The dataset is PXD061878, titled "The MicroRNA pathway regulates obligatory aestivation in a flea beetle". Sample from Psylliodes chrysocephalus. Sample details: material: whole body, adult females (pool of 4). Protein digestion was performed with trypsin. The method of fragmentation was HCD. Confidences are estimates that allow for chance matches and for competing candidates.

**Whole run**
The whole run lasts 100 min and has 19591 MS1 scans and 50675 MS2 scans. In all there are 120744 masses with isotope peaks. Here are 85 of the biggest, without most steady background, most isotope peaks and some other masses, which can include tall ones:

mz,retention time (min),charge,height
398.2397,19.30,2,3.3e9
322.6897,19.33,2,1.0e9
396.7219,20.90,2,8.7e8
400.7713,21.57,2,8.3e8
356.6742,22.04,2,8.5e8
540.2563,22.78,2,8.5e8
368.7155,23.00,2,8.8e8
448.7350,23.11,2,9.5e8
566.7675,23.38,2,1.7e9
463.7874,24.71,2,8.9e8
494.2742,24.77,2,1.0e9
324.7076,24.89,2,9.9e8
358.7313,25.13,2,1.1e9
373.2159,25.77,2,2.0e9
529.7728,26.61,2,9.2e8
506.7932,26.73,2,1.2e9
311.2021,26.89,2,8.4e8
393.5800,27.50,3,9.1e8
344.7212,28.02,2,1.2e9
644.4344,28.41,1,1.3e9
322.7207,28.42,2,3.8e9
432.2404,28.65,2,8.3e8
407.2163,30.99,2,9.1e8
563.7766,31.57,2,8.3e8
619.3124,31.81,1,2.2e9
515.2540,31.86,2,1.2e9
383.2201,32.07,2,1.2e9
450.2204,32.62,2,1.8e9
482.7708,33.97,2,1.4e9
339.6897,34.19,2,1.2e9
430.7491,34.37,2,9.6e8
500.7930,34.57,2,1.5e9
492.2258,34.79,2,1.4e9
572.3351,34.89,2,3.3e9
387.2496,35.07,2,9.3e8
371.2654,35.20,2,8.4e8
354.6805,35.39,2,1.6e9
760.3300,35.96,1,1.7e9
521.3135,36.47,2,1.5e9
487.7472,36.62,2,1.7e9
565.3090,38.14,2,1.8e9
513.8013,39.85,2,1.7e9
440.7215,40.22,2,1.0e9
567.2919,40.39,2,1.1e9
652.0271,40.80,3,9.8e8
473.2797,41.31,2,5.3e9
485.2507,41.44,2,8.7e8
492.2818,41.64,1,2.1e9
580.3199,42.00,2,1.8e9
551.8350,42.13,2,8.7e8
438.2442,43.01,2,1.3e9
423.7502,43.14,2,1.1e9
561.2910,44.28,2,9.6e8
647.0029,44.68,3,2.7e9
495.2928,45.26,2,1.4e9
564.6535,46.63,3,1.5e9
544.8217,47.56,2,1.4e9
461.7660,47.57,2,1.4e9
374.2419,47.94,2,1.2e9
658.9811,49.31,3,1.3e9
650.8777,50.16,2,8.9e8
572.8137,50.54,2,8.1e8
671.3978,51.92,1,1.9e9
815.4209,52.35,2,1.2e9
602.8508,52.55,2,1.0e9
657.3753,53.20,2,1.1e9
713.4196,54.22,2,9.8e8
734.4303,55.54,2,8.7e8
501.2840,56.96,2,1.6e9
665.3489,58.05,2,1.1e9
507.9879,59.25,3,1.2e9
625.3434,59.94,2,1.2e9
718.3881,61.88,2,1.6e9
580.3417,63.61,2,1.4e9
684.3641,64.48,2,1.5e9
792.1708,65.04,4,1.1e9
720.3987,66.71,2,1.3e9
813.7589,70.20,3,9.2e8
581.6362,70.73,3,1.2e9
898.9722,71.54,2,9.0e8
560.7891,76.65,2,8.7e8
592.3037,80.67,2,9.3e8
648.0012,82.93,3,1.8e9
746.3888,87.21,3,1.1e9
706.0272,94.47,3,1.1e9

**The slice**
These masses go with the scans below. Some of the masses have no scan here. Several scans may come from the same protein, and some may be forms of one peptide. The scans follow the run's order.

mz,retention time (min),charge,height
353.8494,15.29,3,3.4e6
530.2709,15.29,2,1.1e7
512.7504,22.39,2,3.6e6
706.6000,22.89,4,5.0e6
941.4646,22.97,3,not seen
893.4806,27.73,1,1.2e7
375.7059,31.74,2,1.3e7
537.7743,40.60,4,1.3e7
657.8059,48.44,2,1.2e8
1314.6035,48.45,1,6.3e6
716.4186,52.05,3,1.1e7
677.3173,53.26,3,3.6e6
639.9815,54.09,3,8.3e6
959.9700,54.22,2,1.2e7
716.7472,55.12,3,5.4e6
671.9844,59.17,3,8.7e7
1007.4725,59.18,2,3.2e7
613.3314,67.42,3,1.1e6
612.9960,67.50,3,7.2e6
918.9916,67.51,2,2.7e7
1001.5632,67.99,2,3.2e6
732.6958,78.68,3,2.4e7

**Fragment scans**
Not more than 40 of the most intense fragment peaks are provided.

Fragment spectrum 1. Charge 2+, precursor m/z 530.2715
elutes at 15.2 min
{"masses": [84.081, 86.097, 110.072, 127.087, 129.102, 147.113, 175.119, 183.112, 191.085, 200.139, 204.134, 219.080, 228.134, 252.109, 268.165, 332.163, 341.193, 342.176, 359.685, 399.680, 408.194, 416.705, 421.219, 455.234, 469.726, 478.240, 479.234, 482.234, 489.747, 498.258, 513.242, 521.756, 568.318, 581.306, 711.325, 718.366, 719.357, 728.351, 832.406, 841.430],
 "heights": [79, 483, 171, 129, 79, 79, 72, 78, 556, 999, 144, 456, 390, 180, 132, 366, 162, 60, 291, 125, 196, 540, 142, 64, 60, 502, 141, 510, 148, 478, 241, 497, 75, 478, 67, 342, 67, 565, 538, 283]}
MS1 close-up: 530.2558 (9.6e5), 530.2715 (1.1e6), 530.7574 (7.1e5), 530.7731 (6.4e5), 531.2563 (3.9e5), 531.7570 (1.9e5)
Sequence: NINHVSYGR
Conf.: 0.99
Alternatives: none
Interpreted peaks: 86.097 -> Imm-L/I, 110.072 -> Imm-H, 175.119 -> y1, 200.139 -> a2, 228.134 -> b2, 252.109 -> internal NH, 342.176 -> b3, 359.685 -> y6(2+), 408.194 -> y7-NH3(2+), 416.705 -> y7(2+), 479.234 -> b4, 482.234 -> y4, 521.756 -> p-NH3(2+), 581.306 -> y5, 718.366 -> y6, 832.406 -> y7
Another precursor seems to contribute: M[Oxidation]AIC[Carbamidomethyl]INHGK (2+, m/z 530.26): 147.113 -> y1, 204.134 -> y2, 219.080 -> b2, 332.163 -> b3, 341.193 -> y3, 455.234 -> y4, 568.318 -> y5, 728.351 -> y6, 841.430 -> y7

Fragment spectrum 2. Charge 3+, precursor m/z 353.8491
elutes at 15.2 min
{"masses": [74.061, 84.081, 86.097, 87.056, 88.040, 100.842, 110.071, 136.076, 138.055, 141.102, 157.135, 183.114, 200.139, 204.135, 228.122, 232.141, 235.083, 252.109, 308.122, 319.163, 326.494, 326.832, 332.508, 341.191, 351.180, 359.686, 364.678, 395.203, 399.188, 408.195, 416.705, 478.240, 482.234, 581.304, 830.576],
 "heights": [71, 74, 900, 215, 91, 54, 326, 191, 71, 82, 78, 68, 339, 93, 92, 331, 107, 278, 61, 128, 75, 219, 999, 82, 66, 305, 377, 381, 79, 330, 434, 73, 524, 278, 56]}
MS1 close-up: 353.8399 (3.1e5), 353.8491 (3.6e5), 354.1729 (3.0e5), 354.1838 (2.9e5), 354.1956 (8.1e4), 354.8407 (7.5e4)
The same neutral mass as scan 1, at another charge and at about the same time. The peaks in common include scan 1's y4, y5, y6(2+) and y7(2+).
Sequence: NINHVSYGR
Conf.: 0.99
Alternatives: none
Interpreted peaks: 86.097 -> Imm-L/I, 87.056 -> a1, 110.071 -> Imm-H, 136.076 -> Imm-Y, 200.139 -> a2, 232.141 -> y2, 252.109 -> internal NH, 308.122 -> internal SYG, 359.686 -> y6(2+), 395.203 -> y3, 408.195 -> y7-NH3(2+), 416.705 -> y7(2+), 482.234 -> y4, 581.304 -> y5

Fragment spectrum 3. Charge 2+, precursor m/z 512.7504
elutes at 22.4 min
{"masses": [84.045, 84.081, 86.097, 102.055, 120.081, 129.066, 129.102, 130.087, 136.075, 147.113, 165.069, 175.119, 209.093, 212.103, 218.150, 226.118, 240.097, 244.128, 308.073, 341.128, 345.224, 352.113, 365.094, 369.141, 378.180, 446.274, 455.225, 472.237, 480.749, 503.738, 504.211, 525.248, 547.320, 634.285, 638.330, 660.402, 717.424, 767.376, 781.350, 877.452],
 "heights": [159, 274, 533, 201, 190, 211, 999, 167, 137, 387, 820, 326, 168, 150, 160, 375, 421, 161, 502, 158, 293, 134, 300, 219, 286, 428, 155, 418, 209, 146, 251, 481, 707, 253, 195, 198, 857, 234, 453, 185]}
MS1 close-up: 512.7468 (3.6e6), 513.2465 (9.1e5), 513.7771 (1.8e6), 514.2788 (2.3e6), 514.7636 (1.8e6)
Sequence: M[Oxidation]C[Carbamidomethyl]GLTTGLR
Conf.: 0.99
Alternatives: none
Interpreted peaks: 86.097 -> Imm-L/I, 175.119 -> y1, 308.073 -> b2, 345.224 -> y3, 365.094 -> b3, 446.274 -> y4, 480.749 -> p-CH4SO(2+), 503.738 -> p-H2O(2+), 547.320 -> y5, 660.402 -> y6, 717.424 -> y7, 877.452 -> y8
Another precursor seems to contribute: EQEIFC[Carbamidomethyl]AK (2+, m/z 512.74): 147.113 -> y1, 218.150 -> y2, 378.180 -> y3, 525.248 -> y4, 638.330 -> y5, 767.376 -> y6

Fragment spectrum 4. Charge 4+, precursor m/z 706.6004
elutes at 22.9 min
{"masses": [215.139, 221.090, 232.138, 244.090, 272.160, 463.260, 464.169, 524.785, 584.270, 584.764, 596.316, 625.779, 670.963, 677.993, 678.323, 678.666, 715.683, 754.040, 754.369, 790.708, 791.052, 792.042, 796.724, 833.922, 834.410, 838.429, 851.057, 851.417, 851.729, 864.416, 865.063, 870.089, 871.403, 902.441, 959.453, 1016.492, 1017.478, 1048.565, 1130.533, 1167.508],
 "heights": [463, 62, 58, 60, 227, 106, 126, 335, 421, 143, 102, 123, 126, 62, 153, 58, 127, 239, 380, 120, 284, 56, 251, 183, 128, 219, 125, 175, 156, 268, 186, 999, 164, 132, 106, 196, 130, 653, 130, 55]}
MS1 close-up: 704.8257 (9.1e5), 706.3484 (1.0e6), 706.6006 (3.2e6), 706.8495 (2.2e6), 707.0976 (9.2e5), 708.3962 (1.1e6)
Sequence: TIGYQDINNHAC[Carbamidomethyl]TTGKPINQGGIHGR as its M+1 isotope
Conf.: 0.90
Alternatives: none
Interpreted peaks: 215.139 -> b2, 221.090 -> internal GY, 232.138 -> y2, 244.090 -> internal QD, 272.160 -> b3, 524.785 -> y10(2+), 596.316 -> y6, 677.993 -> y19(3+), 678.323 -> y19(3+)+i, 715.683 -> y20(3+), 754.040 -> y21(3+), 754.369 -> y21(3+)+i, 796.724 -> y22(3+), 833.922 -> y16(2+), 838.429 -> y8, 864.416 -> b24(3+), 870.089 -> y24(3+), 902.441 -> y17(2+), 1016.492 -> y19(2+), 1048.565 -> y10, 1130.533 -> y21(2+)

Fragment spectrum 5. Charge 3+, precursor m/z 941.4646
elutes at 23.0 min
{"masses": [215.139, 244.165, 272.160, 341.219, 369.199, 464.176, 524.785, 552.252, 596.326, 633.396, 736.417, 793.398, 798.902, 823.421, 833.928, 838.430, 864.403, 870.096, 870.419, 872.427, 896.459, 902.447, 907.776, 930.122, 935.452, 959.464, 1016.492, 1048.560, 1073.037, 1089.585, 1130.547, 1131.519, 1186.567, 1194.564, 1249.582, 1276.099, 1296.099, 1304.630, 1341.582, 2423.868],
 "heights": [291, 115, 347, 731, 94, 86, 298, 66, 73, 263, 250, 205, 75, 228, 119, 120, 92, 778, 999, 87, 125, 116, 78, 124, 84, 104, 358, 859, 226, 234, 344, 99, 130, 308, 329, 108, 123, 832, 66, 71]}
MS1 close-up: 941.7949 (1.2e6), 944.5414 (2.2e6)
Sequence: TIGYQDINNHAC[Carbamidomethyl]TTGKPINQGGIHGR
Conf.: 0.99
Alternatives: none
Interpreted peaks: 215.139 -> b2, 244.165 -> a3, 272.160 -> b3, 369.199 -> y3, 464.176 -> internal GYQD, 524.785 -> y10(2+), 596.326 -> y6, 833.928 -> y16(2+), 838.430 -> y8, 902.447 -> y17(2+), 907.776 -> y25(3+), 935.452 -> p-H2O(3+), 959.464 -> y18(2+), 1016.492 -> y19(2+), 1048.560 -> y10, 1073.037 -> y20(2+), 1130.547 -> y21(2+), 1194.564 -> y22(2+), 1276.099 -> y23(2+), 1296.099 -> b24(2+), 1304.630 -> y24(2+)

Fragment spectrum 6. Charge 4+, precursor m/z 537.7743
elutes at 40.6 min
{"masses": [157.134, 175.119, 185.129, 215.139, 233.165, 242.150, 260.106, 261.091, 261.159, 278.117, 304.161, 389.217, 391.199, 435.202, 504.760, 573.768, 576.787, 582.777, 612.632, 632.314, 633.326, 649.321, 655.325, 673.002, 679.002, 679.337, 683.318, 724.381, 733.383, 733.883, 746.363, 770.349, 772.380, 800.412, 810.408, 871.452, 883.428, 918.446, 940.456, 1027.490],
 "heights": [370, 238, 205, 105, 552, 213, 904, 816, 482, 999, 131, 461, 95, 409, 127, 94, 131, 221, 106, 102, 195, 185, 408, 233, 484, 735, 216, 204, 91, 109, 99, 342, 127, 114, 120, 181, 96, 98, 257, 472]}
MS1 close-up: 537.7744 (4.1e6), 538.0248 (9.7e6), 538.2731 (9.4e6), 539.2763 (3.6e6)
Sequence: IAGASEKDIVHSGLSFTMER
Conf.: 0.99
Alternatives: none
Interpreted peaks: 157.134 -> a2, 175.119 -> y1, 185.129 -> b2, 242.150 -> b3, 261.091 -> internal ME, 304.161 -> y2, 435.202 -> y3, 573.768 -> y10-H2O(2+), 582.777 -> y10(2+), 612.632 -> y16(3+), 632.314 -> y11(2+), 633.326 -> b13(2+), 655.325 -> y18(3+), 679.002 -> y19(3+), 679.337 -> y19(3+)+i, 683.318 -> y5, 724.381 -> b15-H2O(2+), 733.383 -> b15(2+), 733.883 -> b15(2+)+i, 746.363 -> y13(2+), 770.349 -> y6, 772.380 -> b8, 810.408 -> y14(2+), 883.428 -> y7, 918.446 -> y16(2+), 940.456 -> y8, 1027.490 -> y9

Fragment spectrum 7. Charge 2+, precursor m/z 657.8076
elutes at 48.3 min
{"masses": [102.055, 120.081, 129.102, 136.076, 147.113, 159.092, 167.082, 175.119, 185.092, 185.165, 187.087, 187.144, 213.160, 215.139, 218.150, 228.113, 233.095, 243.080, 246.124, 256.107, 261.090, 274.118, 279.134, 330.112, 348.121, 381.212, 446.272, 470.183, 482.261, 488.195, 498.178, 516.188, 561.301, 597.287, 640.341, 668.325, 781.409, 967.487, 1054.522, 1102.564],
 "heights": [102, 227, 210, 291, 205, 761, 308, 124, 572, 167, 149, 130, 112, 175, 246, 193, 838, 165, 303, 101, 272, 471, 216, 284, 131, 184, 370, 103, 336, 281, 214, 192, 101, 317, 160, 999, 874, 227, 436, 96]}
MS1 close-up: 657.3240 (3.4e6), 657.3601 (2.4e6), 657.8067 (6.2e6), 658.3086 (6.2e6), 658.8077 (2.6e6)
Sequence: EMSWLADTYAK
Conf.: 0.99
Alternatives: none
Interpreted peaks: 102.055 -> a1, 129.102 -> y1-H2O, 136.076 -> Imm-Y, 147.113 -> y1, 159.092 -> Imm-W, 218.150 -> y2, 233.095 -> a2, 243.080 -> b2-H2O, 246.124 -> internal SW-CO, 256.107 -> internal SW-H2O, 261.090 -> b2, 274.118 -> internal SW, 330.112 -> b3-H2O, 348.121 -> b3, 381.212 -> y3, 482.261 -> y4, 516.188 -> b4-H2O, 597.287 -> y5, 668.325 -> y6, 781.409 -> y7, 967.487 -> y8, 1054.522 -> y9

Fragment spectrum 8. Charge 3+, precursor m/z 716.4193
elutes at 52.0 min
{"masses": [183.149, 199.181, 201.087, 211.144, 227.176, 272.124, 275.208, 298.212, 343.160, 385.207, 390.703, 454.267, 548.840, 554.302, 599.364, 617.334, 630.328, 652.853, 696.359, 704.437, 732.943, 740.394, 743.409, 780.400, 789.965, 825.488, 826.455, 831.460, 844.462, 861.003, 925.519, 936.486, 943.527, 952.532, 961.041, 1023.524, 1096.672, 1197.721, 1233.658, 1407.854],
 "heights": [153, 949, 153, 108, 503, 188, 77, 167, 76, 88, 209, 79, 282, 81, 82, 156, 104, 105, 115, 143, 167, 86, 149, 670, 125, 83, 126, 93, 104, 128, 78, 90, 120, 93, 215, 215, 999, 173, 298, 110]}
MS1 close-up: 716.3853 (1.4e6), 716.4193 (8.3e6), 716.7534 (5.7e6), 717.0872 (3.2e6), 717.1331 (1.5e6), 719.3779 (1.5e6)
Sequence: IIAEAANGPLTPAADQILLKK
Conf.: 0.99
Alternatives: none
Interpreted peaks: 183.149 -> internal PL-CO, 199.181 -> a2, 201.087 -> internal AE, 211.144 -> internal PL, 227.176 -> b2, 272.124 -> internal AEA, 275.208 -> y2, 298.212 -> b3, 343.160 -> internal AEAA, 385.207 -> internal IAEA, 548.840 -> y10(2+), 599.364 -> y11(2+), 704.437 -> y13(2+), 732.943 -> y14(2+), 740.394 -> b8, 789.965 -> y15(2+), 825.488 -> y16(2+), 861.003 -> y17(2+), 925.519 -> y18(2+), 952.532 -> y19-NH3(2+), 961.041 -> y19(2+), 1096.672 -> y10, 1197.721 -> y11, 1407.854 -> y13

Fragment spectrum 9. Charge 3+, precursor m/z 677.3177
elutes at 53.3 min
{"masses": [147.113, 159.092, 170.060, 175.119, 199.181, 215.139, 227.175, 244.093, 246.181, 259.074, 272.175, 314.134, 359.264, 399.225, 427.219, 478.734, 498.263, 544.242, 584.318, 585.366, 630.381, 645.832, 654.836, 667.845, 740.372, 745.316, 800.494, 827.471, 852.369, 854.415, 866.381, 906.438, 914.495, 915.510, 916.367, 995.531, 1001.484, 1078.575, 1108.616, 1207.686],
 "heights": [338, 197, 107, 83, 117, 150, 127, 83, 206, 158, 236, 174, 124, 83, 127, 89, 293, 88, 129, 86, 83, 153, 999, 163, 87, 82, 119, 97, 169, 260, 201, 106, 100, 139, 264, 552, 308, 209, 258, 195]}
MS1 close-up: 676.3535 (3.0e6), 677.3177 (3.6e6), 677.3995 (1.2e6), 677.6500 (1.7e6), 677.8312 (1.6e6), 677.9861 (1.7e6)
Sequence: GVFHGIENFINEESYM[Oxidation]K
Conf.: 0.90
Alternatives: none
Interpreted peaks: 147.113 -> y1, 544.242 -> y4, 740.372 -> b7, 852.369 -> y7-CH4SO, 854.415 -> b8, 916.367 -> y7, 1001.484 -> b9

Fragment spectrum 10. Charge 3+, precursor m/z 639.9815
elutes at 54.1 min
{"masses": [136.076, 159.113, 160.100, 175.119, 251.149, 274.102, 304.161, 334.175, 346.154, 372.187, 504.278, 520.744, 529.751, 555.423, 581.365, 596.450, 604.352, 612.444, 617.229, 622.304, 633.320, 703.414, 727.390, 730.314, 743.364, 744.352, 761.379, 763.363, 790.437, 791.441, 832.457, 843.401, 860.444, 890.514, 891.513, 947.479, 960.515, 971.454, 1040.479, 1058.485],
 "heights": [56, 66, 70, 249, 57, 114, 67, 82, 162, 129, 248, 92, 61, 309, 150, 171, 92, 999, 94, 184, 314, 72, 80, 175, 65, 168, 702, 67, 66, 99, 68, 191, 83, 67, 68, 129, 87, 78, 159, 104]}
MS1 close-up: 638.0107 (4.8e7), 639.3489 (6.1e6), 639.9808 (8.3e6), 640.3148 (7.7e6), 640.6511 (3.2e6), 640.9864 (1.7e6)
Sequence: DSNYHLLQSVQESLER
Conf.: 0.99
Alternatives: none
Interpreted peaks: 136.076 -> Imm-Y, 175.119 -> y1, 251.149 -> internal HL, 304.161 -> y2, 372.187 -> y6-H2O(2+), 504.278 -> y4, 520.744 -> b9-H2O(2+), 529.751 -> b9(2+), 617.229 -> b5, 633.320 -> y5, 730.314 -> b6, 743.364 -> y6-H2O, 744.352 -> y6-NH3, 761.379 -> y6, 843.401 -> b7, 860.444 -> y7, 947.479 -> y8, 971.454 -> b8, 1040.479 -> b9-H2O, 1058.485 -> b9

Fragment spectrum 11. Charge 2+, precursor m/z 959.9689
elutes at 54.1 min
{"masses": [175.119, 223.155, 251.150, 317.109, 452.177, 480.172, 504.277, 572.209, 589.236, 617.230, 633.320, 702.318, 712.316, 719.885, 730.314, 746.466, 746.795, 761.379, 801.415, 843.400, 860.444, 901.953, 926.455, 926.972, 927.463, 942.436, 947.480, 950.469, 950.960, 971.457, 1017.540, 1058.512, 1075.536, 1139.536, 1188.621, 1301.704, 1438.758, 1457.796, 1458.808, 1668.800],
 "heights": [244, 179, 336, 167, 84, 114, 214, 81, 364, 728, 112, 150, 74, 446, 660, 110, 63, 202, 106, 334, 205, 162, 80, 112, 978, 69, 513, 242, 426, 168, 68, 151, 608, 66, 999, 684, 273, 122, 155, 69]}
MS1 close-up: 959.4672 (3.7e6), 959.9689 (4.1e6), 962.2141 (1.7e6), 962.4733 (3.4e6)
Sequence: DSNYHLLQSVQESLER as its M+1 isotope
Conf.: 0.99
Alternatives: none
Interpreted peaks: 175.119 -> y1, 223.155 -> internal HL-CO, 251.150 -> internal HL, 317.109 -> b3, 452.177 -> a4, 480.172 -> b4, 504.277 -> y4, 589.236 -> a5, 617.230 -> b5, 633.320 -> y5, 702.318 -> a6, 719.885 -> y12(2+), 730.314 -> b6, 761.379 -> y6, 801.415 -> y13(2+), 843.400 -> b7, 860.444 -> y7, 901.953 -> y15(2+), 947.480 -> y8, 950.469 -> p-H2O(2+), 950.960 -> p-NH3(2+), 971.457 -> b8, 1058.512 -> y9-NH3, 1075.536 -> y9, 1188.621 -> y10, 1301.704 -> y11, 1438.758 -> y12

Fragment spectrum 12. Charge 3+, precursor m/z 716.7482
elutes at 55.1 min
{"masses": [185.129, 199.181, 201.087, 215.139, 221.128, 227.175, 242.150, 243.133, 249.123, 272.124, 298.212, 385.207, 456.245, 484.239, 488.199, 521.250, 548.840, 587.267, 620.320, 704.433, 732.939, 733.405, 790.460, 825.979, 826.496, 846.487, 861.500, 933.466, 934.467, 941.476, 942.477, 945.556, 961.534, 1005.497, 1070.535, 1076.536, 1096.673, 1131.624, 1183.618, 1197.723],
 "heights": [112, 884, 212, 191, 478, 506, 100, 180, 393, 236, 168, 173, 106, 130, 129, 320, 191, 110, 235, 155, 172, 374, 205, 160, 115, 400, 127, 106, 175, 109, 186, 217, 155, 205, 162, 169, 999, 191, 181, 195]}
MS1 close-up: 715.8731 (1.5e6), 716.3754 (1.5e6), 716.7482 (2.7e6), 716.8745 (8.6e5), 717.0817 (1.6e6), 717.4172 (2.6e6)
Against scan 8, the neutral mass is about 0.99 Da heavier. The peaks in common include that scan's b2, b3, y10, y10(2+), y11, y13(2+) and y14(2+). Moved by the same mass, divided by the ion's charge: scan 8's y15(2+) to 790.460, y16(2+) to 825.979, y17(2+) to 861.500, y19(2+) to 961.534.
Sequence: IIAEAAN[Deamidated]GPLTPAADQILLKK
Conf.: 0.90
Alternatives: none
Interpreted peaks: 185.129 -> internal IA, 199.181 -> a2, 201.087 -> internal AE, 215.139 -> internal LT, 227.175 -> b2, 242.150 -> internal QI, 272.124 -> internal AEA, 298.212 -> b3, 385.207 -> internal IAEA, 548.840 -> y10(2+), 704.433 -> y13(2+), 732.939 -> y14(2+), 790.460 -> y15(2+), 825.979 -> y16(2+), 861.500 -> y17(2+), 961.534 -> y19(2+), 1096.673 -> y10, 1197.723 -> y11

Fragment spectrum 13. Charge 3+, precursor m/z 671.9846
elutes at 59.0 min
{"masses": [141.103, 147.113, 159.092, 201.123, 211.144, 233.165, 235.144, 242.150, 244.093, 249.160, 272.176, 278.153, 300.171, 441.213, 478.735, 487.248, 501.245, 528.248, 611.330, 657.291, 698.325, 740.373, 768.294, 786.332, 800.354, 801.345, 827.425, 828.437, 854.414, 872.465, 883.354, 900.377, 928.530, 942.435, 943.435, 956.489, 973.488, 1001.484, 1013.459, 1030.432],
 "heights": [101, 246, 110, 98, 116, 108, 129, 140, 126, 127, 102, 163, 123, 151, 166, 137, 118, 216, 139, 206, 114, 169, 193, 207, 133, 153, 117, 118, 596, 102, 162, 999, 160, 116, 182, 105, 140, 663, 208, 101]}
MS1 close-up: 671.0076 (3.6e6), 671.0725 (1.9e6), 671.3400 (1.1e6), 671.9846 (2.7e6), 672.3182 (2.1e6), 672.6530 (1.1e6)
Against scan 9, this peptide measures about 16.00 Da lighter. Shared peaks include that scan's b7, b8, b9 and y1. Shifted by that mass: scan 9's y4 to 528.248, y7 to 900.377.
Sequence: GVFHGIENFINEESYMK
Conf.: 0.99
Alternatives: none
Interpreted peaks: 147.113 -> y1, 244.093 -> internal EN, 278.153 -> y2, 441.213 -> y3, 501.245 -> b9(2+), 528.248 -> y4, 611.330 -> b6, 657.291 -> y5, 740.373 -> b7, 786.332 -> y6, 854.414 -> b8, 883.354 -> y7-NH3, 900.377 -> y7, 973.488 -> a9, 1001.484 -> b9, 1013.459 -> y8

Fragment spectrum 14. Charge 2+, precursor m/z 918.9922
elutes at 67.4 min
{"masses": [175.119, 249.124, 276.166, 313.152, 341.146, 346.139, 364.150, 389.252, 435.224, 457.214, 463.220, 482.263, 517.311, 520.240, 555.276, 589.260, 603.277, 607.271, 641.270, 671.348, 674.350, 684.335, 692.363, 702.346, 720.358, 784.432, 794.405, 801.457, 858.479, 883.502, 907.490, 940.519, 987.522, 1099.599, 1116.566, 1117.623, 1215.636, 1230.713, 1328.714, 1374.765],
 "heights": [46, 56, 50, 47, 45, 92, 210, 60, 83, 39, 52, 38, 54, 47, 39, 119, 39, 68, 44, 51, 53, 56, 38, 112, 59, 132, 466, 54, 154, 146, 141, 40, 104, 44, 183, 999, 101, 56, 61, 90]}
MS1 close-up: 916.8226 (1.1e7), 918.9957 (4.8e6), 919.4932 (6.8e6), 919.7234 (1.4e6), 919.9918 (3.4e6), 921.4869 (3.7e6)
Sequence: FTDVGSIPILPSQSFTK
Conf.: 0.99
Alternatives: none
Interpreted peaks: 249.124 -> b2, 313.152 -> internal PSQ, 346.139 -> b3-H2O, 364.150 -> b3, 435.224 -> a4, 463.220 -> b4, 482.263 -> y4, 520.240 -> b5, 589.260 -> b6-H2O, 607.271 -> b6, 692.363 -> a7, 702.346 -> b7-H2O, 720.358 -> b7, 794.405 -> y7, 907.490 -> y8, 1117.623 -> y10, 1230.713 -> y11, 1374.765 -> y13

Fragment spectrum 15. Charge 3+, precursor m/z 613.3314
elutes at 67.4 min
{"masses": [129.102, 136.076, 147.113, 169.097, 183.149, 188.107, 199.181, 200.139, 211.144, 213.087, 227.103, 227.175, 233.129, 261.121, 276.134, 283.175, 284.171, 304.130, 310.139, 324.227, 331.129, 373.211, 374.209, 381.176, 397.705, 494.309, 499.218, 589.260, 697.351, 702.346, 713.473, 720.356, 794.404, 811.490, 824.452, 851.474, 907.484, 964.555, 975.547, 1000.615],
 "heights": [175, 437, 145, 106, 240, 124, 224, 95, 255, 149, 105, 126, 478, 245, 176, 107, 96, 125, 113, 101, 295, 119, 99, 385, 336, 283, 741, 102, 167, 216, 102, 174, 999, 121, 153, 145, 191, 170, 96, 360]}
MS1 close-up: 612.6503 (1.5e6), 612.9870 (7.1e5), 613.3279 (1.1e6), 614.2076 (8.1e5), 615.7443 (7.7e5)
Sequence: FTDVGSIPILPSQSFTK as its M+1 isotope
Conf.: 0.90
Alternatives: none
Interpreted peaks: 129.102 -> y1-H2O, 147.113 -> y1, 324.227 -> internal IPI, 397.705 -> y7(2+), 589.260 -> b6-H2O, 697.351 -> y6, 702.346 -> b7-H2O, 720.356 -> b7, 794.404 -> y7, 907.484 -> y8

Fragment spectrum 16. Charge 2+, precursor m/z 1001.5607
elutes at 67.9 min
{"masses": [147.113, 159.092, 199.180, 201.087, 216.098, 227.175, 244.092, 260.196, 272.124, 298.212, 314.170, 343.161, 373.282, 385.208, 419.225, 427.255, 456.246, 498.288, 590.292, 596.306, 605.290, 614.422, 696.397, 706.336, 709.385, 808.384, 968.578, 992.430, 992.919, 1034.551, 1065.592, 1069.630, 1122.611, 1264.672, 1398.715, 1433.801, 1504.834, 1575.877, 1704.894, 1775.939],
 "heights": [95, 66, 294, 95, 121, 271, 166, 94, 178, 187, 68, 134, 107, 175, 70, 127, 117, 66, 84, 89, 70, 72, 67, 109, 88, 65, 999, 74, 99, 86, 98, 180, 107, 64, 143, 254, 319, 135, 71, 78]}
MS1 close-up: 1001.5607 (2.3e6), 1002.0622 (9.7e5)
Sequence: IIAEAAN[Ammonia-loss]GPLTPAADQILLK
Conf.: 0.70
Alternatives: none
Interpreted peaks: 147.113 -> y1, 199.180 -> a2, 201.087 -> internal AE, 216.098 -> internal DQ-CO, 227.175 -> b2, 244.092 -> internal DQ, 260.196 -> y2, 272.124 -> internal AEA, 298.212 -> b3, 314.170 -> internal IAE, 343.161 -> internal AEAA, 373.282 -> y3, 385.208 -> internal IAEA, 427.255 -> b4, 498.288 -> b5, 596.306 -> internal PAADQI, 614.422 -> y5, 706.336 -> b8-NH3, 968.578 -> y9, 1034.551 -> b11, 1069.630 -> y10, 1433.801 -> y14, 1504.834 -> y15, 1575.877 -> y16, 1704.894 -> y17, 1775.939 -> y18

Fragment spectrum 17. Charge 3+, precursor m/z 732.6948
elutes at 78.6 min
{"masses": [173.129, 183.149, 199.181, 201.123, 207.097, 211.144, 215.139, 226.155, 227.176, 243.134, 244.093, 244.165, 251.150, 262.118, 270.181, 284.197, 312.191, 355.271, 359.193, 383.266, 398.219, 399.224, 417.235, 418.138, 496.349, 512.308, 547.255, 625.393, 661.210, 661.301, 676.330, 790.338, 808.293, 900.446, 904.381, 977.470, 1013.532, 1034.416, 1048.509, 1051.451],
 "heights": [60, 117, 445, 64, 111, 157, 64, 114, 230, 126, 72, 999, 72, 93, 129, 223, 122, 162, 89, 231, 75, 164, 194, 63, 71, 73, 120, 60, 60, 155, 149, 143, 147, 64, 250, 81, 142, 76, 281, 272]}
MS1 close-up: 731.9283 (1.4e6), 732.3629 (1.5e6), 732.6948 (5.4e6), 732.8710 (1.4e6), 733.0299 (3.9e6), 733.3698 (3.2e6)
Sequence: IIGVIEFDGSIFNENGMDPK as its M+1 isotope
Conf.: 0.99
Alternatives: none
Interpreted peaks: 173.129 -> internal SI-CO, 199.181 -> a2, 201.123 -> internal SI, 215.139 -> internal IE-CO, 226.155 -> y2-H2O, 227.176 -> b2, 243.134 -> internal IE, 244.093 -> internal NE, 244.165 -> y2, 262.118 -> internal FN, 270.181 -> internal IGV, 284.197 -> b3, 355.271 -> a4, 359.193 -> y3, 383.266 -> b4, 399.224 -> internal GVIE, 418.138 -> internal NGMD, 496.349 -> b5, 547.255 -> y5, 625.393 -> b6, 661.301 -> y6, 790.338 -> y7, 904.381 -> y8, 1013.532 -> b10-H2O, 1034.416 -> y9-NH3, 1051.451 -> y9

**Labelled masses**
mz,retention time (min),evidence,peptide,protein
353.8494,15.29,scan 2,NINHVSYGR,glutamate dehydrogenase [NAD(P)(+)] (A0A9P0D849)
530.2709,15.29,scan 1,NINHVSYGR,glutamate dehydrogenase [NAD(P)(+)] (A0A9P0D849)
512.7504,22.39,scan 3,M[Oxidation]C[Carbamidomethyl]GLTTGLR,glutamate dehydrogenase [NAD(P)(+)] (A0A9P0D849)
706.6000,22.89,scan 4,TIGYQDINNHAC[Carbamidomethyl]TTGKPINQGGIHGR as its M+1 isotope,glutamate dehydrogenase [NAD(P)(+)] (A0A9P0D849)
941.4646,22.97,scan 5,TIGYQDINNHAC[Carbamidomethyl]TTGKPINQGGIHGR,glutamate dehydrogenase [NAD(P)(+)] (A0A9P0D849)
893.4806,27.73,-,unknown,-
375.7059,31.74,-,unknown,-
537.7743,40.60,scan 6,IAGASEKDIVHSGLSFTMER,glutamate dehydrogenase [NAD(P)(+)] (A0A9P0D849)
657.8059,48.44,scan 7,EMSWLADTYAK,glutamate dehydrogenase [NAD(P)(+)] (A0A9P0D849)
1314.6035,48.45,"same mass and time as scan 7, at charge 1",EMSWLADTYAK,glutamate dehydrogenase [NAD(P)(+)] (A0A9P0D849)
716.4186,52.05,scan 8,IIAEAANGPLTPAADQILLKK,glutamate dehydrogenase [NAD(P)(+)] (A0A9P0D849)
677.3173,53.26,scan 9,GVFHGIENFINEESYM[Oxidation]K,glutamate dehydrogenase [NAD(P)(+)] (A0A9P0D849)
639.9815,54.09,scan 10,DSNYHLLQSVQESLER,glutamate dehydrogenase [NAD(P)(+)] (A0A9P0D849)
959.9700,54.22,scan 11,DSNYHLLQSVQESLER as its M+1 isotope,glutamate dehydrogenase [NAD(P)(+)] (A0A9P0D849)
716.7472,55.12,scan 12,IIAEAAN[Deamidated]GPLTPAADQILLKK,glutamate dehydrogenase [NAD(P)(+)] (A0A9P0D849)
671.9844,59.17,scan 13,GVFHGIENFINEESYMK,glutamate dehydrogenase [NAD(P)(+)] (A0A9P0D849)
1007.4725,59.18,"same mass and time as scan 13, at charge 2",GVFHGIENFINEESYMK,glutamate dehydrogenase [NAD(P)(+)] (A0A9P0D849)
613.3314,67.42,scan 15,FTDVGSIPILPSQSFTK as its M+1 isotope,glutamate dehydrogenase [NAD(P)(+)] (A0A9P0D849)
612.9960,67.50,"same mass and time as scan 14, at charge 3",FTDVGSIPILPSQSFTK,glutamate dehydrogenase [NAD(P)(+)] (A0A9P0D849)
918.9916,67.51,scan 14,FTDVGSIPILPSQSFTK,glutamate dehydrogenase [NAD(P)(+)] (A0A9P0D849)
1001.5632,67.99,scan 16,IIAEAAN[Ammonia-loss]GPLTPAADQILLK (uncertain),"glutamate dehydrogenase [NAD(P)(+)] (A0A9P0D849), if the peptide is right"
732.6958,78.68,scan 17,IIGVIEFDGSIFNENGMDPK as its M+1 isotope,glutamate dehydrogenase [NAD(P)(+)] (A0A9P0D849)

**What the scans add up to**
- Scans 1, 2, 3, 4, 5, 6, 7, 8, 9, 10, 11, 12, 13, 14, 15 and 17: 10 peptides of glutamate dehydrogenase [NAD(P)(+)] (PSYICH_LOCUS13718, A0A9P0D849). These scans cover residues 229-265, 272-297, 324-343, 397-417, 442-450, 458-473, 475-491 and 493-512 of its 553 residues. Scan 16 may belong here too.